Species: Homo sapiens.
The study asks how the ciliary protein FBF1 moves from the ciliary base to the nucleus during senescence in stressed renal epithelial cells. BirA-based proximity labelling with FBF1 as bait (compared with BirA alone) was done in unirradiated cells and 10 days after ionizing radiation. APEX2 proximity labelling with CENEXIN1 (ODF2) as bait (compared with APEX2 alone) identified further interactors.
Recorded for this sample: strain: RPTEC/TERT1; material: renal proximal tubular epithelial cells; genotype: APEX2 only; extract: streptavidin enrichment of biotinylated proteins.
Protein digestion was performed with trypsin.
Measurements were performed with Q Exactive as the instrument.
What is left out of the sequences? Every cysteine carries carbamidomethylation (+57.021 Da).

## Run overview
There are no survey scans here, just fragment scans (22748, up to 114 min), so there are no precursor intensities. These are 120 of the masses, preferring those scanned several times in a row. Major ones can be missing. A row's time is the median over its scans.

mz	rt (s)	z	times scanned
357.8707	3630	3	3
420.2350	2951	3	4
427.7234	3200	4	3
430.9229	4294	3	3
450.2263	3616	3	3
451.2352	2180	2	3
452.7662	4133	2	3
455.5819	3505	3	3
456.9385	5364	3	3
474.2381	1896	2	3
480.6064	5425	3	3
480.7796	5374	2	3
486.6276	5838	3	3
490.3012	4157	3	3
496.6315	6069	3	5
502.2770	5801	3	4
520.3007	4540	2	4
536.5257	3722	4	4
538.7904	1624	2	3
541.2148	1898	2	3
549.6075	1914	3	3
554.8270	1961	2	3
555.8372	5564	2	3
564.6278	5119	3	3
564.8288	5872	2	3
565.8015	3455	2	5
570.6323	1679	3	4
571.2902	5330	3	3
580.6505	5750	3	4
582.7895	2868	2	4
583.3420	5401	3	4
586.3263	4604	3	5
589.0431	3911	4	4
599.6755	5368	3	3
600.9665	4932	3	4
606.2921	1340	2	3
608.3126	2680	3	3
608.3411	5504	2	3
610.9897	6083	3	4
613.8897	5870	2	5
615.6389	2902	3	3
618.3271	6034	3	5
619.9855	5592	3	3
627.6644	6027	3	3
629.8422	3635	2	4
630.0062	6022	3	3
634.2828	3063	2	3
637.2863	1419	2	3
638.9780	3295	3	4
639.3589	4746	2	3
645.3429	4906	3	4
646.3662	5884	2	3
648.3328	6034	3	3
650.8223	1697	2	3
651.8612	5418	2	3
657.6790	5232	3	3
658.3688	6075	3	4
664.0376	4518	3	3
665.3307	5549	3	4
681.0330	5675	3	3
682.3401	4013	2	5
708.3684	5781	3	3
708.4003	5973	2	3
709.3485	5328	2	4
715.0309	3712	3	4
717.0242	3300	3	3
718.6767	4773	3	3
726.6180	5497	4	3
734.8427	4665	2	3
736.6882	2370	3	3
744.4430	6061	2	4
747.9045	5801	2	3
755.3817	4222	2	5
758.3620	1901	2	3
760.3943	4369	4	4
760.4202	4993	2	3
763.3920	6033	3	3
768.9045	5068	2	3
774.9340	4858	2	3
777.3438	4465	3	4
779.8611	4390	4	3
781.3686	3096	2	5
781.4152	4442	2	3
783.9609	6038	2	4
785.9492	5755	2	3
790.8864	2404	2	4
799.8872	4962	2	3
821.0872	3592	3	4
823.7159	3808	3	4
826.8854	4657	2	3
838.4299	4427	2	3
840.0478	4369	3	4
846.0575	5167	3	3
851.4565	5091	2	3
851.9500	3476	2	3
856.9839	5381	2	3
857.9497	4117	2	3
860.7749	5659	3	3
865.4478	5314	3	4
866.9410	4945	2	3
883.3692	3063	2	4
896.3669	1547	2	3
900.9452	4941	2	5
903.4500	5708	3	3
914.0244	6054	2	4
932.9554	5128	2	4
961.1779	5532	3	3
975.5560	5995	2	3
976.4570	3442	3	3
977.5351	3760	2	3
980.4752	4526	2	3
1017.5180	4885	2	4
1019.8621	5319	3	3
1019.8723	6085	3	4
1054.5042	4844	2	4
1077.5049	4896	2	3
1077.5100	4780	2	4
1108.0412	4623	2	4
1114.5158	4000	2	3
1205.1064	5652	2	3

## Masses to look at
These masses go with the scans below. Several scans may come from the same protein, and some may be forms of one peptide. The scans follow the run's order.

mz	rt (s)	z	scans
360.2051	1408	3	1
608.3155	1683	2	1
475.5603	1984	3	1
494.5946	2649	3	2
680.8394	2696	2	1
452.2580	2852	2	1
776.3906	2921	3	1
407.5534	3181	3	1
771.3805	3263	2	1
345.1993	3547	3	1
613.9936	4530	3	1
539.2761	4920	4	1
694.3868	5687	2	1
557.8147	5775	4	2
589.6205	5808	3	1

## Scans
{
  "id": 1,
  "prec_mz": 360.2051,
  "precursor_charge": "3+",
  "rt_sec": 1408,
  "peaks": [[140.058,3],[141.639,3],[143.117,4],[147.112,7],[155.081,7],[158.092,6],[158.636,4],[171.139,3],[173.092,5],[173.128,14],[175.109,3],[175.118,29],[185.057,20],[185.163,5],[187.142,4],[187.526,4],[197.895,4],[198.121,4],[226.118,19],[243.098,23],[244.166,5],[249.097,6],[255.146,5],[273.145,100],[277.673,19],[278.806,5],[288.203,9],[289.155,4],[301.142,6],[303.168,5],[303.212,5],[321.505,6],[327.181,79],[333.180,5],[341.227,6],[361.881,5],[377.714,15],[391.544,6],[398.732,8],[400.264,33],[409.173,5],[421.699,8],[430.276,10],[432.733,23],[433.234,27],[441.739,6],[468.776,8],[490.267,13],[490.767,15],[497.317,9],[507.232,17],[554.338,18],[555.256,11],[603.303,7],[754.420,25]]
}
Sequences that fit:
1. VPQAEGPPKR, probability 0.99
Source protein: Protein scribble homolog (SCRIB, Q14160)
Annotated peaks: 175.118 y1 | 303.212 y2 | 400.264 y3 | 497.317 y4 | 554.338 y5 | 277.673 y5(2+) | 754.420 y7 | 377.714 y7(2+) | 441.739 y8(2+) | 490.267 y9(2+) | 327.181 y9(3+) | 158.092 y1-NH3 | 432.733 y8-H2O(2+) | 490.767 y9(2+) 13C

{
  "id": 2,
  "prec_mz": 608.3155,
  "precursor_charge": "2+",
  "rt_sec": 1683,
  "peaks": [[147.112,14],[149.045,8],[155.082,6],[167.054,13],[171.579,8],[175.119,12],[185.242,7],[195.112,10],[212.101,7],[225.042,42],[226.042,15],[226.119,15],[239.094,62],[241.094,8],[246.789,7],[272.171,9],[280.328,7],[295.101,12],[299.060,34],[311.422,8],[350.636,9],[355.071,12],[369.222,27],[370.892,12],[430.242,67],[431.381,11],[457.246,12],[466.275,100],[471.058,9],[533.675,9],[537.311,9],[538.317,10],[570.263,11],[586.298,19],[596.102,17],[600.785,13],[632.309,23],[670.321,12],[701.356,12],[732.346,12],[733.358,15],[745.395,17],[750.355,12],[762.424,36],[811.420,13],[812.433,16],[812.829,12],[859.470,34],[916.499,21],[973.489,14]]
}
Sequences that fit:
1. GAGGGGPPQAPPPR, probability 0.99
Source protein: AP-4 complex accessory subunit RUSC2 (RUSC2, Q8N2Y8)
Annotated peaks: 175.119 y1 | 272.171 y2 | 369.222 y3 | 466.275 y4 | 537.311 y5 | 762.424 y7 | 859.470 y8 | 430.242 y8(2+) | 916.499 y9 | 750.355 b10 | 745.395 y7-NH3 | 732.346 b10-H2O | 212.101 internal-GGP

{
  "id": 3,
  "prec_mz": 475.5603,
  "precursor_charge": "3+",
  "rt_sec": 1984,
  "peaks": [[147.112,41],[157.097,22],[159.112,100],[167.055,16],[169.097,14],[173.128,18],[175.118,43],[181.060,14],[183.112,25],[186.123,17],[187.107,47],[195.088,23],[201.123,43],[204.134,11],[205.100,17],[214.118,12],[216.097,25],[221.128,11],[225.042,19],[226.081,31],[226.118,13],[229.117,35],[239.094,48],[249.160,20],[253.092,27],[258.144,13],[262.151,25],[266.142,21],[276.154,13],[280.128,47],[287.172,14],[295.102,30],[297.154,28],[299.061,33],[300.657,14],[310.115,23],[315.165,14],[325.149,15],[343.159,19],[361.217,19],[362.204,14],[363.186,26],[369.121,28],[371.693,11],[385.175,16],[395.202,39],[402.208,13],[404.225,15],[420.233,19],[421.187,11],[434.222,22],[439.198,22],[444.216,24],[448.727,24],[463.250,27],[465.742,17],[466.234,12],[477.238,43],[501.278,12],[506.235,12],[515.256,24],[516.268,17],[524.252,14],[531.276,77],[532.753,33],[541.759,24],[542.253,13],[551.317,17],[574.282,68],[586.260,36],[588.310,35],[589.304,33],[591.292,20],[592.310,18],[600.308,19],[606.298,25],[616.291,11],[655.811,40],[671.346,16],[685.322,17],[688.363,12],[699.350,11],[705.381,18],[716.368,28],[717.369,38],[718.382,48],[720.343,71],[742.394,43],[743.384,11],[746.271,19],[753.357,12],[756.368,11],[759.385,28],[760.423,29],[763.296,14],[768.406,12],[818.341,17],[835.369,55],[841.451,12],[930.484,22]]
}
Sequences that fit:
1. ENVEGHDLPASEK, probability 0.99
Source protein: Molybdenum cofactor sulfurase (MOCOS, Q96EN8)
Annotated peaks: 147.112 y1 | 276.154 y2 | 363.186 y3 | 434.222 y4 | 531.276 y5 | 266.142 y5(2+) | 759.385 y7 | 448.727 y8(2+) | 477.238 y9(2+) | 541.759 y10(2+) | 591.292 y11(2+) | 343.159 b3 | 258.144 y2-H2O | 532.753 y10-H2O(2+) | 226.081 b2-H2O | 325.149 b3-H2O | 763.296 b7-H2O | 216.097 a2 | 315.165 a3 | 310.115 internal-GHD
Likely co-fragmented peptide: HDSVFVAAHTSAGK, 3+, precursor 476.24. Ions: 204.134 y2 | 253.092 b2 | 362.204 y4 | 463.250 y5 | 586.260 b5 | 600.308 y6 | 671.346 y7 | 756.368 b7 | 841.451 y9

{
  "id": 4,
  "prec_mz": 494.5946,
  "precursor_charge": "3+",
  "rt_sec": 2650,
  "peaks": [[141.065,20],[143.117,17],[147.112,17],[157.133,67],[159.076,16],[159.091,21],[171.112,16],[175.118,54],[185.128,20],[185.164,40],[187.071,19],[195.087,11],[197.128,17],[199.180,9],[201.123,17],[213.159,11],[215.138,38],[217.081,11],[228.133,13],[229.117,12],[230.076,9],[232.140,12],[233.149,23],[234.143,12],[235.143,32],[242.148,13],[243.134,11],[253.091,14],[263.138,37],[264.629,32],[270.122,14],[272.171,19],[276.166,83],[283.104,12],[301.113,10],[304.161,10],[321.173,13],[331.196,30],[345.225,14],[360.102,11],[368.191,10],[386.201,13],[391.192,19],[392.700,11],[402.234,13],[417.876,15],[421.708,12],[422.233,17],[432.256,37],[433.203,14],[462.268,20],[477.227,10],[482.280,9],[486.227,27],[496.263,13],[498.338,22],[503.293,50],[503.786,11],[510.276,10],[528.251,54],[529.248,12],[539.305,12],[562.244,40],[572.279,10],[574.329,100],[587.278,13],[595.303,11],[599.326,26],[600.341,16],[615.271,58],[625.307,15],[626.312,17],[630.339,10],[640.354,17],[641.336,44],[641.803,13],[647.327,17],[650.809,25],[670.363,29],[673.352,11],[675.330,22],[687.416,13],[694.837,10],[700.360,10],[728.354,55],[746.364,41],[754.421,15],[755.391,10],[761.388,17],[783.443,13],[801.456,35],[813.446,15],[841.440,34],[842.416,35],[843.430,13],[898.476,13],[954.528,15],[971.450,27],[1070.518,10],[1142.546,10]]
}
Sequences that fit:
1. VLQAVESDSAHLGR, probability 0.90
Source protein: Katanin-interacting protein (KATNIP, O60303)
Annotated peaks: 175.118 y1 | 232.140 y2 | 345.225 y3 | 482.280 y4 | 421.708 y8(2+) | 971.450 y9 | 486.227 y9(2+) | 1070.518 y10 | 213.159 b2 | 842.416 b8 | 477.227 y9-H2O(2+) | 185.164 a2
Likely co-fragmented peptide: RAEEELLLHDTR, 3+, precursor 494.59. Ions: 276.166 y2 | 391.192 y3 | 528.251 y4 | 615.271 b5 | 641.336 y5 | 728.354 b6 | 754.421 y6 | 841.440 b7 | 954.528 b8

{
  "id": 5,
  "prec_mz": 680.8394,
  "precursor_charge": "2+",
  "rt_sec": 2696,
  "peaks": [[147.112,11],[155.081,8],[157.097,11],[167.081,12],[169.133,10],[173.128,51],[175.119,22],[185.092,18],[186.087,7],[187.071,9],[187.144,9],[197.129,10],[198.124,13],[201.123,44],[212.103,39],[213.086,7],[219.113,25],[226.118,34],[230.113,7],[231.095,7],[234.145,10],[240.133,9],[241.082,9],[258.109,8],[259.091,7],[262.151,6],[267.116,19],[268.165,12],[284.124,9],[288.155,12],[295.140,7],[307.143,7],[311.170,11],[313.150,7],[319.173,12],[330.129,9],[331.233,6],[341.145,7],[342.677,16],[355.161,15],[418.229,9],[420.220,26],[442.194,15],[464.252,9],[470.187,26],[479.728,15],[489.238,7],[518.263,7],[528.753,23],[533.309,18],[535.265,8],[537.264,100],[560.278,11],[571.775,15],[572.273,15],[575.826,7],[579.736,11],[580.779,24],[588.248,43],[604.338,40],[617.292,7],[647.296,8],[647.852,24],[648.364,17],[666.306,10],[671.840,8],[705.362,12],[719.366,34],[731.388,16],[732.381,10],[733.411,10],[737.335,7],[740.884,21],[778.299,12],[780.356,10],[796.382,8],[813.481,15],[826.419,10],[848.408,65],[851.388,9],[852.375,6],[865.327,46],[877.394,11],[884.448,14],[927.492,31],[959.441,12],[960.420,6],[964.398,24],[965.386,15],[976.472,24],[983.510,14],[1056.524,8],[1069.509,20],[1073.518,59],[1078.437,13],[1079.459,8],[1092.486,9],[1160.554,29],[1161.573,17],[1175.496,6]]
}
Sequences that fit:
1. SLSPQEDALTGSR, probability 0.99
Source protein: Molybdenum cofactor sulfurase (MOCOS, Q96EN8)
Annotated peaks: 175.119 y1 | 262.151 y2 | 319.173 y3 | 420.220 y4 | 533.309 y5 | 604.338 y6 | 719.366 y7 | 848.408 y8 | 976.472 y9 | 1073.518 y10 | 537.264 y10(2+) | 1160.554 y11 | 580.779 y11(2+) | 201.123 b2 | 288.155 b3 | 959.441 y9-NH3 | 479.728 y9-H2O(2+) | 528.753 y10-NH3(2+) | 571.775 y11-H2O(2+) | 572.273 y11-NH3(2+) | 173.128 a2 | 671.840 prec-H2O(2+) | 295.140 internal-SPQ-H2O | 313.150 internal-SPQ | 355.161 internal-PQE | 442.194 internal-SPQE | 470.187 internal-PQED

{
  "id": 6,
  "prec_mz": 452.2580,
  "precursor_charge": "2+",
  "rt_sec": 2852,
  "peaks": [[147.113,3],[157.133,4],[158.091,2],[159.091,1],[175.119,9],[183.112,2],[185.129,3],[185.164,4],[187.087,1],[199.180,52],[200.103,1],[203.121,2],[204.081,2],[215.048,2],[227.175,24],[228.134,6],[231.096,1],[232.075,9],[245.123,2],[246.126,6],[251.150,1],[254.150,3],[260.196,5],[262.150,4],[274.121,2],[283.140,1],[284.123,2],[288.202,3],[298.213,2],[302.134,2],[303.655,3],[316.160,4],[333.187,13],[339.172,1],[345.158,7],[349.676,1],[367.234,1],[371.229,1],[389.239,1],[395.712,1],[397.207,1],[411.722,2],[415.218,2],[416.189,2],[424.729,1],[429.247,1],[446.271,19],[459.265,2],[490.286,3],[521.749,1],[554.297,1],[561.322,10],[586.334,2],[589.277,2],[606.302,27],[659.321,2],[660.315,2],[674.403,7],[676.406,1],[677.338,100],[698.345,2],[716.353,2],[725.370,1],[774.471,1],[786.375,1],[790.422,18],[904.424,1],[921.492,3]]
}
Sequences that fit:
1. LLACIASR, probability 0.90
Annotated peaks: 175.119 y1 | 262.150 y2 | 333.187 y3 | 446.271 y4 | 606.302 y5 | 303.655 y5(2+) | 677.338 y6 | 339.172 y6(2+) | 790.422 y7 | 395.712 y7(2+) | 227.175 b2 | 298.213 b3 | 158.091 y1-NH3 | 245.123 y2-NH3 | 316.160 y3-NH3 | 429.247 y4-NH3 | 589.277 y5-NH3 | 659.321 y6-H2O | 660.315 y6-NH3 | 199.180 a2 | 157.133 internal-LA-CO | 185.129 internal-LA | 204.081 internal-AC-CO | 232.075 internal-AC | 246.126 internal-CI-CO | 274.121 internal-CI | 345.158 internal-LAC

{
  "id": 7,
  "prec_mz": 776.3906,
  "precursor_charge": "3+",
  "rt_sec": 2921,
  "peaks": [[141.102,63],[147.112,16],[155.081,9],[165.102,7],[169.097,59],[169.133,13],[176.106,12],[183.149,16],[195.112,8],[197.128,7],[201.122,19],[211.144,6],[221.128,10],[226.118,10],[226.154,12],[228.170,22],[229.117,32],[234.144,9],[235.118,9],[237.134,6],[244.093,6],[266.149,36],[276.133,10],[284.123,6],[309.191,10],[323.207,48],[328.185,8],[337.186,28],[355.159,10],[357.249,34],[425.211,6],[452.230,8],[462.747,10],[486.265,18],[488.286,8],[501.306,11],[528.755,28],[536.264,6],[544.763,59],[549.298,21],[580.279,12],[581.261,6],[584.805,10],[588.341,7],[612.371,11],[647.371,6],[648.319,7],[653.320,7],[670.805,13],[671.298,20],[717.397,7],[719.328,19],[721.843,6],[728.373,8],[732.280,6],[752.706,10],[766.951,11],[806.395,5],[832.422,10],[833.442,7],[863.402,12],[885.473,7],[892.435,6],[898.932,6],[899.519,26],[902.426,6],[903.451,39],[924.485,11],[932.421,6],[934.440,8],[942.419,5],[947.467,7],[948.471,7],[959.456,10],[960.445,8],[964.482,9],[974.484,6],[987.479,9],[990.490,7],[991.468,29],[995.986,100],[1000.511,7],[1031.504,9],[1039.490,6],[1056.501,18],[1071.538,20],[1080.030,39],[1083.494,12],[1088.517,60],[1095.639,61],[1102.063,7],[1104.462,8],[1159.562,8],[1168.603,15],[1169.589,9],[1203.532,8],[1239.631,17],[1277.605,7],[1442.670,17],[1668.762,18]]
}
Sequences that fit:
1. APPAPPKPEPGEAPGASQCMPLK, probability 0.99
Source protein: ETS domain-containing transcription factor ERF (ERF, P50548)
Annotated peaks: 147.112 y1 | 357.249 y3 | 488.286 y4 | 648.319 y5 | 863.402 y7 | 934.440 y8 | 991.468 y9 | 1088.517 y10 | 544.763 y10(2+) | 1159.562 y11 | 580.279 y11(2+) | 1442.670 y14 | 721.843 y14(2+) | 1668.762 y16 | 898.932 y17(2+) | 947.467 y18(2+) | 995.986 y19(2+) | 1031.504 y20(2+) | 1080.030 y21(2+) | 752.706 y22(3+) | 169.097 b2 | 266.149 b3 | 337.186 b4 | 885.473 b9 | 1168.603 b12 | 584.805 b12(2+) | 1239.631 b13 | 987.479 y19-NH3(2+) | 141.102 a2 | 309.191 a4 | 155.081 internal-PG | 183.149 internal-PL-CO | 195.112 internal-PP | 211.144 internal-PL | 226.118 internal-APG | 226.154 internal-PK | 284.123 internal-EPG | 323.207 internal-PPK | 355.159 internal-PGEA | 549.298 internal-PPKPE

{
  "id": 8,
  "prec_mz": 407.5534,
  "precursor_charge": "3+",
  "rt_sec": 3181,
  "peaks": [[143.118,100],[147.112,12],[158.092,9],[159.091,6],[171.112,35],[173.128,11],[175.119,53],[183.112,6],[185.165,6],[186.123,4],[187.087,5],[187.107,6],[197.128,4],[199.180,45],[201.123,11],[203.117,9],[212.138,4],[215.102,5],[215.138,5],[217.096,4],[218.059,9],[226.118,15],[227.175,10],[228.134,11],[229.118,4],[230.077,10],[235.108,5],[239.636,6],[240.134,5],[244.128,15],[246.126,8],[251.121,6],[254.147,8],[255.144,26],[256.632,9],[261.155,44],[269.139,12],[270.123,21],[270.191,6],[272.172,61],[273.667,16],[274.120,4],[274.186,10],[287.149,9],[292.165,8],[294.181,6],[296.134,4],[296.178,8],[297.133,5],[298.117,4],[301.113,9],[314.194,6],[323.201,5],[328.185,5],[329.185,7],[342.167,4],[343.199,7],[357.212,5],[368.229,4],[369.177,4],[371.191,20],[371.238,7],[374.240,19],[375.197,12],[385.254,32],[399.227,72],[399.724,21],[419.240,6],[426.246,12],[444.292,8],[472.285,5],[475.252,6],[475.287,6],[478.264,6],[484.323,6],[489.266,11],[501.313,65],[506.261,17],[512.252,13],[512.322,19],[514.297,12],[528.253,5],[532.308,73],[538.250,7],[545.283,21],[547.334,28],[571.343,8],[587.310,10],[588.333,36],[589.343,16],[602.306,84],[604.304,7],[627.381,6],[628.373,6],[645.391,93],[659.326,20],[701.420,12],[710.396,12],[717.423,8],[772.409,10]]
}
Sequences that fit:
1. YKDVIGCLPR, probability 0.99
Source protein: Arf-GAP with Rho-GAP domain, ANK repeat and PH domain-containing protein 3 (ARAP3, Q8WWN8)
Annotated peaks: 175.119 y1 | 272.172 y2 | 385.254 y3 | 545.283 y4 | 602.306 y5 | 292.165 b2 | 506.261 b4 | 158.092 y1-NH3 | 255.144 y2-NH3 | 368.229 y3-NH3 | 528.253 y4-NH3 | 478.264 a4 | 328.185 internal-DVI | 343.199 internal-KDV

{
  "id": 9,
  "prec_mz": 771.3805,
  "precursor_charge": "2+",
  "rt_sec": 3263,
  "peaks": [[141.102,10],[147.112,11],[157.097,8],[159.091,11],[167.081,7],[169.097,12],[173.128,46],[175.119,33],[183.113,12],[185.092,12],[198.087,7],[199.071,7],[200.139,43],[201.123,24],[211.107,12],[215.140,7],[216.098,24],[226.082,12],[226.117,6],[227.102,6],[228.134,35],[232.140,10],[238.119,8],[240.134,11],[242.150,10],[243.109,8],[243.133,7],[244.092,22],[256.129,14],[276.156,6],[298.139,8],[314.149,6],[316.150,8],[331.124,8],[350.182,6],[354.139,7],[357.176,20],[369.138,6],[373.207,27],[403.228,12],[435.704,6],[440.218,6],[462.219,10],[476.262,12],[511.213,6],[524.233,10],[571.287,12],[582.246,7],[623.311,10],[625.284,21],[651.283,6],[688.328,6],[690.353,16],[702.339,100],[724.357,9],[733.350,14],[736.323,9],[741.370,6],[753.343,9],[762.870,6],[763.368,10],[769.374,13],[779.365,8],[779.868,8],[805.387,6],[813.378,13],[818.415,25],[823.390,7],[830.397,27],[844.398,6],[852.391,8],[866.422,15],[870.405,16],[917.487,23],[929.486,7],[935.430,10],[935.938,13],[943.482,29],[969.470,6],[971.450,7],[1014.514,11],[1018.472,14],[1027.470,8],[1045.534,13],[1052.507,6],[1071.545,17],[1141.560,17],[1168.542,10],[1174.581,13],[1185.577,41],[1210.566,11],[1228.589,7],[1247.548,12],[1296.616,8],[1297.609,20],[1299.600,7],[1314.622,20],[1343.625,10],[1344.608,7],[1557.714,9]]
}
Sequences that fit:
1. NLENGALQPSDLDR, probability 0.99
Source protein: Serine/threonine-protein kinase 24 (STK24, Q9Y6E0)
Annotated peaks: 175.119 y1 | 403.228 y3 | 702.339 y6 | 830.397 y7 | 943.482 y8 | 1014.514 y9 | 1071.545 y10 | 1185.577 y11 | 1314.622 y12 | 228.134 b2 | 357.176 b3 | 813.378 y7-NH3 | 1296.616 y12-H2O | 1297.609 y12-NH3 | 211.107 b2-NH3 | 511.213 b5-NH3 | 582.246 b6-NH3 | 823.390 b8-NH3 | 200.139 a2 | 762.870 prec-NH3(2+) | 242.150 internal-GAL | 243.109 internal-NGA | 298.139 internal-SDL-H2O | 316.150 internal-SDL | 763.368 prec-NH3(2+) 13C
Likely co-fragmented peptide: NESGTWIQYGEEK, 2+, precursor 770.85. Ions: 147.112 y1 | 244.092 b2 | 276.156 y2 | 331.124 b3 | 462.219 y4 | 625.284 y5 | 753.343 y6 | 866.422 y7 | 1052.507 y8 | 1210.566 y10

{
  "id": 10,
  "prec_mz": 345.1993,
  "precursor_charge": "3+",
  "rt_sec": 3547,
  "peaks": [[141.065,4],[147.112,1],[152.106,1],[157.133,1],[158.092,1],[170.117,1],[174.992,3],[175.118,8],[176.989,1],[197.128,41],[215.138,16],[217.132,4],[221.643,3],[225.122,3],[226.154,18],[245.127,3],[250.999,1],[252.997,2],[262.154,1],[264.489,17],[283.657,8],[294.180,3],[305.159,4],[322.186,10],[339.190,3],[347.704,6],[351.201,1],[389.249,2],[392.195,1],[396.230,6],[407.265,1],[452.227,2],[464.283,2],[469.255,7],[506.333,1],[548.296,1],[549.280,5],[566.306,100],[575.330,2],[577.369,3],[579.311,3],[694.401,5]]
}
Sequences that fit:
1. ELPKPFFR, probability 0.99
Source protein: Protein scribble homolog (SCRIB, Q14160)
Annotated peaks: 175.118 y1 | 322.186 y2 | 469.255 y3 | 566.306 y4 | 283.657 y4(2+) | 694.401 y5 | 347.704 y5(2+) | 396.230 y6(2+) | 264.489 y6(3+) | 158.092 y1-NH3 | 305.159 y2-NH3 | 452.227 y3-NH3 | 548.296 y4-H2O | 549.280 y4-NH3 | 225.122 b2-H2O | 215.138 a2 | 217.132 internal-PF-CO | 226.154 internal-PK | 245.127 internal-PF | 392.195 internal-PFF

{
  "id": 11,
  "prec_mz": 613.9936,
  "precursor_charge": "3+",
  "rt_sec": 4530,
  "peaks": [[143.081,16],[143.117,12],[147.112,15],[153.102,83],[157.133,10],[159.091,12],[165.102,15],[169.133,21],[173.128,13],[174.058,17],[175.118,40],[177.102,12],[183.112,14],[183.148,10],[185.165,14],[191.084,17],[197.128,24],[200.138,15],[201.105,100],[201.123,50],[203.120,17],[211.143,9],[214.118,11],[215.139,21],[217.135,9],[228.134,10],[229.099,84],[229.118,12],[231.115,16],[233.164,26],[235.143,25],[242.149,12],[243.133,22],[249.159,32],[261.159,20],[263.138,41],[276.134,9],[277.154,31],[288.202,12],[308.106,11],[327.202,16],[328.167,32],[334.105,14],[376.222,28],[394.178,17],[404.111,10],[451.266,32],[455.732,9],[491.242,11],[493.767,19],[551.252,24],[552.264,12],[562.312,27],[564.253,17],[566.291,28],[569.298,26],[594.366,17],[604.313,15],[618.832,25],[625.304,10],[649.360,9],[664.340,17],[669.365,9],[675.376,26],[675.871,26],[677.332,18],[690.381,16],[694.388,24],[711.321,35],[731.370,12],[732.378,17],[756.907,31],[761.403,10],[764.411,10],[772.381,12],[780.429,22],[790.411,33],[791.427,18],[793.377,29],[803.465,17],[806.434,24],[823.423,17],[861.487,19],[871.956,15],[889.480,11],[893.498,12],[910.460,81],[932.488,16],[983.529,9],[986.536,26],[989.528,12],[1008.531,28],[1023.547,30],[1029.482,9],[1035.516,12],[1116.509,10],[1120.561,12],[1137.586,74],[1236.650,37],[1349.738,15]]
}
Sequences that fit:
1. PMVYLVNLSEKDYIR, probability 0.90
Annotated peaks: 175.118 y1 | 288.202 y2 | 451.266 y3 | 566.291 y4 | 694.388 y5 | 823.423 y6 | 910.460 y7 | 455.732 y7(2+) | 1023.547 y8 | 1137.586 y9 | 569.298 y9(2+) | 1236.650 y10 | 618.832 y10(2+) | 1349.738 y11 | 675.376 y11(2+) | 756.907 y12(2+) | 806.434 y13(2+) | 871.956 y14(2+) | 229.099 b2 | 328.167 b3 | 604.313 b5 | 1120.561 y9-NH3 | 201.105 a2 | 327.202 internal-LVN | 376.222 internal-VYL | 394.178 internal-MVY

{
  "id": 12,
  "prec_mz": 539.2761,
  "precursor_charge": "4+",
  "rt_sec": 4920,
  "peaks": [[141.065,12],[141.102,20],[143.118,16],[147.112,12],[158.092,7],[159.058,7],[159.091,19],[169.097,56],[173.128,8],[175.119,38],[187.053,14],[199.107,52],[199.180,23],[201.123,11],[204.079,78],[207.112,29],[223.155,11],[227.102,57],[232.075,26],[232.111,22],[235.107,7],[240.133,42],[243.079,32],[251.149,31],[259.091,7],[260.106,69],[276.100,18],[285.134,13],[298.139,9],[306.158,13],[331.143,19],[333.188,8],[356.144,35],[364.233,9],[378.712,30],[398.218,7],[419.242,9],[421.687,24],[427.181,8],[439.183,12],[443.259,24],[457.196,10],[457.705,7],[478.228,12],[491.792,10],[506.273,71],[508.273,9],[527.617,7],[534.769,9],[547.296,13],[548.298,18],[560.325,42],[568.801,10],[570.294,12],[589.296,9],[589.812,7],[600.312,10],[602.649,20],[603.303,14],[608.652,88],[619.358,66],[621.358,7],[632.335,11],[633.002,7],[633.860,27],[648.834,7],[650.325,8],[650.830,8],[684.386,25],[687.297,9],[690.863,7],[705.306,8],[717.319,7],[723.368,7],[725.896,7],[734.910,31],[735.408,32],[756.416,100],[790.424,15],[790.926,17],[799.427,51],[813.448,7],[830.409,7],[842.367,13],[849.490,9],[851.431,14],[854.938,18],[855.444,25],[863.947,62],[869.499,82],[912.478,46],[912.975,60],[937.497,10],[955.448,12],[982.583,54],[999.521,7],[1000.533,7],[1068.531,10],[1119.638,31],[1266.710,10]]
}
Sequences that fit:
1. VCAPEETTFHLLHLSLMR, probability 0.99
Source protein: 5'-3' exoribonuclease 1 (XRN1, Q8IZH2)
Annotated peaks: 175.119 y1 | 306.158 y2 | 419.242 y3 | 506.273 y4 | 619.358 y5 | 756.416 y6 | 378.712 y6(2+) | 869.499 y7 | 982.583 y8 | 491.792 y8(2+) | 1119.638 y9 | 560.325 y9(2+) | 1266.710 y10 | 633.860 y10(2+) | 684.386 y11(2+) | 734.910 y12(2+) | 799.427 y13(2+) | 863.947 y14(2+) | 912.478 y15(2+) | 608.652 y15(3+) | 632.335 y16(3+) | 260.106 b2 | 331.143 b3 | 158.092 y1-NH3 | 725.896 y12-H2O(2+) | 790.424 y13-H2O(2+) | 854.938 y14-H2O(2+) | 232.111 a2 | 534.769 prec-H2O(4+) | 141.102 internal-AP-CO | 169.097 internal-AP | 173.128 internal-LS-CO | 199.107 internal-PE-CO | 201.123 internal-LS | 204.079 internal-CA-CO | 223.155 internal-HL-CO | 227.102 internal-PE | 232.075 internal-CA | 251.149 internal-HL | 259.091 internal-EE | 285.134 internal-FH | 298.139 internal-APE | 356.144 internal-PEE | 364.233 internal-HLL | 398.218 internal-FHL | 427.181 internal-APEE | 705.306 internal-PEETTF | 735.408 y12(2+) 13C | 790.926 y13-H2O(2+) 13C | 855.444 y14-H2O(2+) 13C | 912.975 y15(2+) 13C

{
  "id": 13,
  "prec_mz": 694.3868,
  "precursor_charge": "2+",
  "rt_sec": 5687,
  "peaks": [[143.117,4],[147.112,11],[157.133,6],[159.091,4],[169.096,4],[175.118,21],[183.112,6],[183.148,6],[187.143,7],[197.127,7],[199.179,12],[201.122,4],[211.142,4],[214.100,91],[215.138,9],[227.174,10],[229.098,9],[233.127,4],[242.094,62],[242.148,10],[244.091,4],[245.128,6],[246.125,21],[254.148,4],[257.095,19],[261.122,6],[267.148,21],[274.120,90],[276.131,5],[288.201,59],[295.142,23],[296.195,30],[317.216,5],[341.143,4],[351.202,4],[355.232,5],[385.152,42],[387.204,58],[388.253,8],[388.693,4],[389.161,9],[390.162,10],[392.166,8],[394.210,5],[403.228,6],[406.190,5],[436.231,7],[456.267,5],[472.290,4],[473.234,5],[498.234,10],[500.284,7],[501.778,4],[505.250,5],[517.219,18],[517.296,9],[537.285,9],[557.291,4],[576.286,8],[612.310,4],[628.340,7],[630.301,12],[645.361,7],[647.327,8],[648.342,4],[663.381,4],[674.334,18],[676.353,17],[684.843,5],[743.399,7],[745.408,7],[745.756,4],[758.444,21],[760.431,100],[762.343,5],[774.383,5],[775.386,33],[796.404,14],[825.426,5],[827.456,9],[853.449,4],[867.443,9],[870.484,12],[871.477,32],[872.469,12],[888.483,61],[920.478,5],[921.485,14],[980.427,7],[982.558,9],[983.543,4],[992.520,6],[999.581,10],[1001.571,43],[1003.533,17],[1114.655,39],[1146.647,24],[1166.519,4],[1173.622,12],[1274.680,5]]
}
Sequences that fit:
1. LCLIQPFIDLR, probability 0.90
Source protein: Molybdenum cofactor sulfurase (MOCOS, Q96EN8)
Annotated peaks: 175.118 y1 | 288.201 y2 | 403.228 y3 | 663.381 y5 | 760.431 y6 | 888.483 y7 | 1001.571 y8 | 1114.655 y9 | 1274.680 y10 | 274.120 b2 | 387.204 b3 | 500.284 b4 | 628.340 b5 | 872.469 b7 | 645.361 y5-H2O | 743.399 y6-NH3 | 870.484 y7-H2O | 436.231 y7-NH3(2+) | 246.125 a2 | 472.290 a4 | 199.179 internal-LI-CO | 227.174 internal-LI | 242.148 internal-IQ | 245.128 internal-PF | 355.232 internal-LIQ | 473.234 internal-PFID

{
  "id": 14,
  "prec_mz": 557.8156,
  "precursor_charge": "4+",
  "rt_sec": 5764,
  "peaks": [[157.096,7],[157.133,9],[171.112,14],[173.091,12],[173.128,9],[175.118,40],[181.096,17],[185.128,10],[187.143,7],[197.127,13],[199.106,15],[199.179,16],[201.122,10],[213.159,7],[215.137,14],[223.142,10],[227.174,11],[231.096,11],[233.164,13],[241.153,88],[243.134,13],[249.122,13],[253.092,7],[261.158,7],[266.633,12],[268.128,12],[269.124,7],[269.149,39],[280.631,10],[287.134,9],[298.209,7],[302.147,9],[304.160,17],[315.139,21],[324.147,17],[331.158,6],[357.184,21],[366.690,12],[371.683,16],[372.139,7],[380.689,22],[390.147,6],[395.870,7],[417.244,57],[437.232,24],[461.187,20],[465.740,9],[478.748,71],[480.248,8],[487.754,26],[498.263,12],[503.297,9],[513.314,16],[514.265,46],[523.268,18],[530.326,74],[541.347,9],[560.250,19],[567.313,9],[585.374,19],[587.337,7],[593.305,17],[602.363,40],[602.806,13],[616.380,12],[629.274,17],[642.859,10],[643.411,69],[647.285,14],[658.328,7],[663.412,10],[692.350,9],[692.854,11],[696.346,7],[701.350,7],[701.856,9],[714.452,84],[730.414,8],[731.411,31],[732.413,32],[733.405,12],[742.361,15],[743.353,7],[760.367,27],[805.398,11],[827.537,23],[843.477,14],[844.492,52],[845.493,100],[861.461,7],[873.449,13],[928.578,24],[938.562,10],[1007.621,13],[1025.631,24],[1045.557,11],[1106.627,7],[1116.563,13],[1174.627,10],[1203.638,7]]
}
Sequences that fit:
1. HDHAVSLLTAASPTIALLLER, probability 0.99
Source protein: Protein scribble homolog (SCRIB, Q14160)
Annotated peaks: 175.118 y1 | 304.160 y2 | 417.244 y3 | 530.326 y4 | 643.411 y5 | 714.452 y6 | 827.537 y7 | 928.578 y8 | 1025.631 y9 | 513.314 y9(2+) | 253.092 b2 | 390.147 b3 | 461.187 b4 | 231.096 b4(2+) | 560.250 b5 | 280.631 b5(2+) | 647.285 b6 | 324.147 b6(2+) | 760.367 b7 | 380.689 b7(2+) | 873.449 b8 | 437.232 b8(2+) | 487.754 b9(2+) | 523.268 b10(2+) | 1116.563 b11 | 701.350 b14(2+) | 287.134 y2-NH3 | 1007.621 y9-H2O | 372.139 b3-H2O | 629.274 b6-H2O | 315.139 b6-H2O(2+) | 742.361 b7-H2O | 371.683 b7-H2O(2+) | 478.748 b9-H2O(2+) | 514.265 b10-H2O(2+) | 593.305 b12-H2O(2+) | 692.350 b14-H2O(2+) | 157.133 internal-IA-CO | 171.112 internal-AV | 173.091 internal-TA | 173.128 internal-SL-CO | 181.096 internal-PT-H2O | 185.128 internal-IA | 187.143 internal-LT-CO | 197.127 internal-LT-H2O | 199.106 internal-PT | 199.179 internal-LL-CO | 201.122 internal-SL | 215.137 internal-LT | 227.174 internal-LL | 243.134 internal-LE | 298.209 internal-IAL | 331.158 internal-TAAS | 692.854 b14-H2O(2+) 13C | 701.856 b14(2+) 13C

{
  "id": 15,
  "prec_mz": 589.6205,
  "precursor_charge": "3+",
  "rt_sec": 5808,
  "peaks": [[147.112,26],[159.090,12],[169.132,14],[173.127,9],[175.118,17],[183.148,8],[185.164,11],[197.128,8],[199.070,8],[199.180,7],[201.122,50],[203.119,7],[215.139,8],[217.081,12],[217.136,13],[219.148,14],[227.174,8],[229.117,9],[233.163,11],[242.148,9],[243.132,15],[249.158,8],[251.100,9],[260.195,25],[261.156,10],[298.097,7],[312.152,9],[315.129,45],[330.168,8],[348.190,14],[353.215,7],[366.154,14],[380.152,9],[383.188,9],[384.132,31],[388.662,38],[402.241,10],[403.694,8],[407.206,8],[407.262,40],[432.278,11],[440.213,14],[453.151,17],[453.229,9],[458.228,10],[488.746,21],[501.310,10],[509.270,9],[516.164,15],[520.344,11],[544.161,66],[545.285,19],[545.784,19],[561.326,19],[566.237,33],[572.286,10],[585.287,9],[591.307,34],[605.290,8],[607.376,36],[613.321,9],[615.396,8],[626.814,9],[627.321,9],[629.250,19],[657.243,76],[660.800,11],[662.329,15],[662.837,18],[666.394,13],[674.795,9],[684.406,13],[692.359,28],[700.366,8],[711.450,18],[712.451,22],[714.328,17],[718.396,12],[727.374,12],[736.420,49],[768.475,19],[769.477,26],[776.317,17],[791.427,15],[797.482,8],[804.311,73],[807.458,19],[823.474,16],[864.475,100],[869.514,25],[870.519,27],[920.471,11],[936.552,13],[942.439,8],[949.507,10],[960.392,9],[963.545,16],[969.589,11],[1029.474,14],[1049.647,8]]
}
Sequences that fit:
1. DMHCIFVGAESLFLK, probability 0.90
Source protein: NEDD4-binding protein 1 (N4BP1, O75113)
Annotated peaks: 147.112 y1 | 260.195 y2 | 407.262 y3 | 520.344 y4 | 607.376 y5 | 736.420 y6 | 807.458 y7 | 864.475 y8 | 963.545 y9 | 692.359 y12(2+) | 384.132 b3 | 544.161 b4 | 657.243 b5 | 804.311 b6 | 960.392 b8 | 718.396 y6-H2O | 516.164 a4 | 629.250 a5 | 776.317 a6 | 348.190 internal-SLF

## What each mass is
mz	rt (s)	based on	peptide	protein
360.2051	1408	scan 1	VPQAEGPPKR	SCRIB
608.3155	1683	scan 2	GAGGGGPPQAPPPR	RUSC2
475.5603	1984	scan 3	ENVEGHDLPASEK	MOCOS
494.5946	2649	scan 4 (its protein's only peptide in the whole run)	VLQAVESDSAHLGR	KATNIP (rests on one peptide)
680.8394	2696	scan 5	SLSPQEDALTGSR	MOCOS
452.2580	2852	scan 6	LLACIASR	-
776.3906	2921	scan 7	APPAPPKPEPGEAPGASQCMPLK	ERF
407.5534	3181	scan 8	YKDVIGCLPR	ARAP3
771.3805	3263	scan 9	NLENGALQPSDLDR	STK24
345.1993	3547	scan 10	ELPKPFFR	SCRIB
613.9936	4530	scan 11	PMVYLVNLSEKDYIR	-
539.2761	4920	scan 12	VCAPEETTFHLLHLSLMR	XRN1
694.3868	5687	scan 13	LCLIQPFIDLR	MOCOS
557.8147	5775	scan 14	HDHAVSLLTAASPTIALLLER	SCRIB
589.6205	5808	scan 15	DMHCIFVGAESLFLK	N4BP1

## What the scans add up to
- Scans 1, 10 and 14: 3 peptides of Protein scribble homolog (SCRIB, Q14160). These scans cover residues 50-57, 928-948 and 1367-1376 of its 1655 residues.
- Scans 3, 5 and 13: 3 peptides of Molybdenum cofactor sulfurase (MOCOS, Q96EN8). These scans cover residues 528-540, 634-644 and 870-882 of its 888 residues.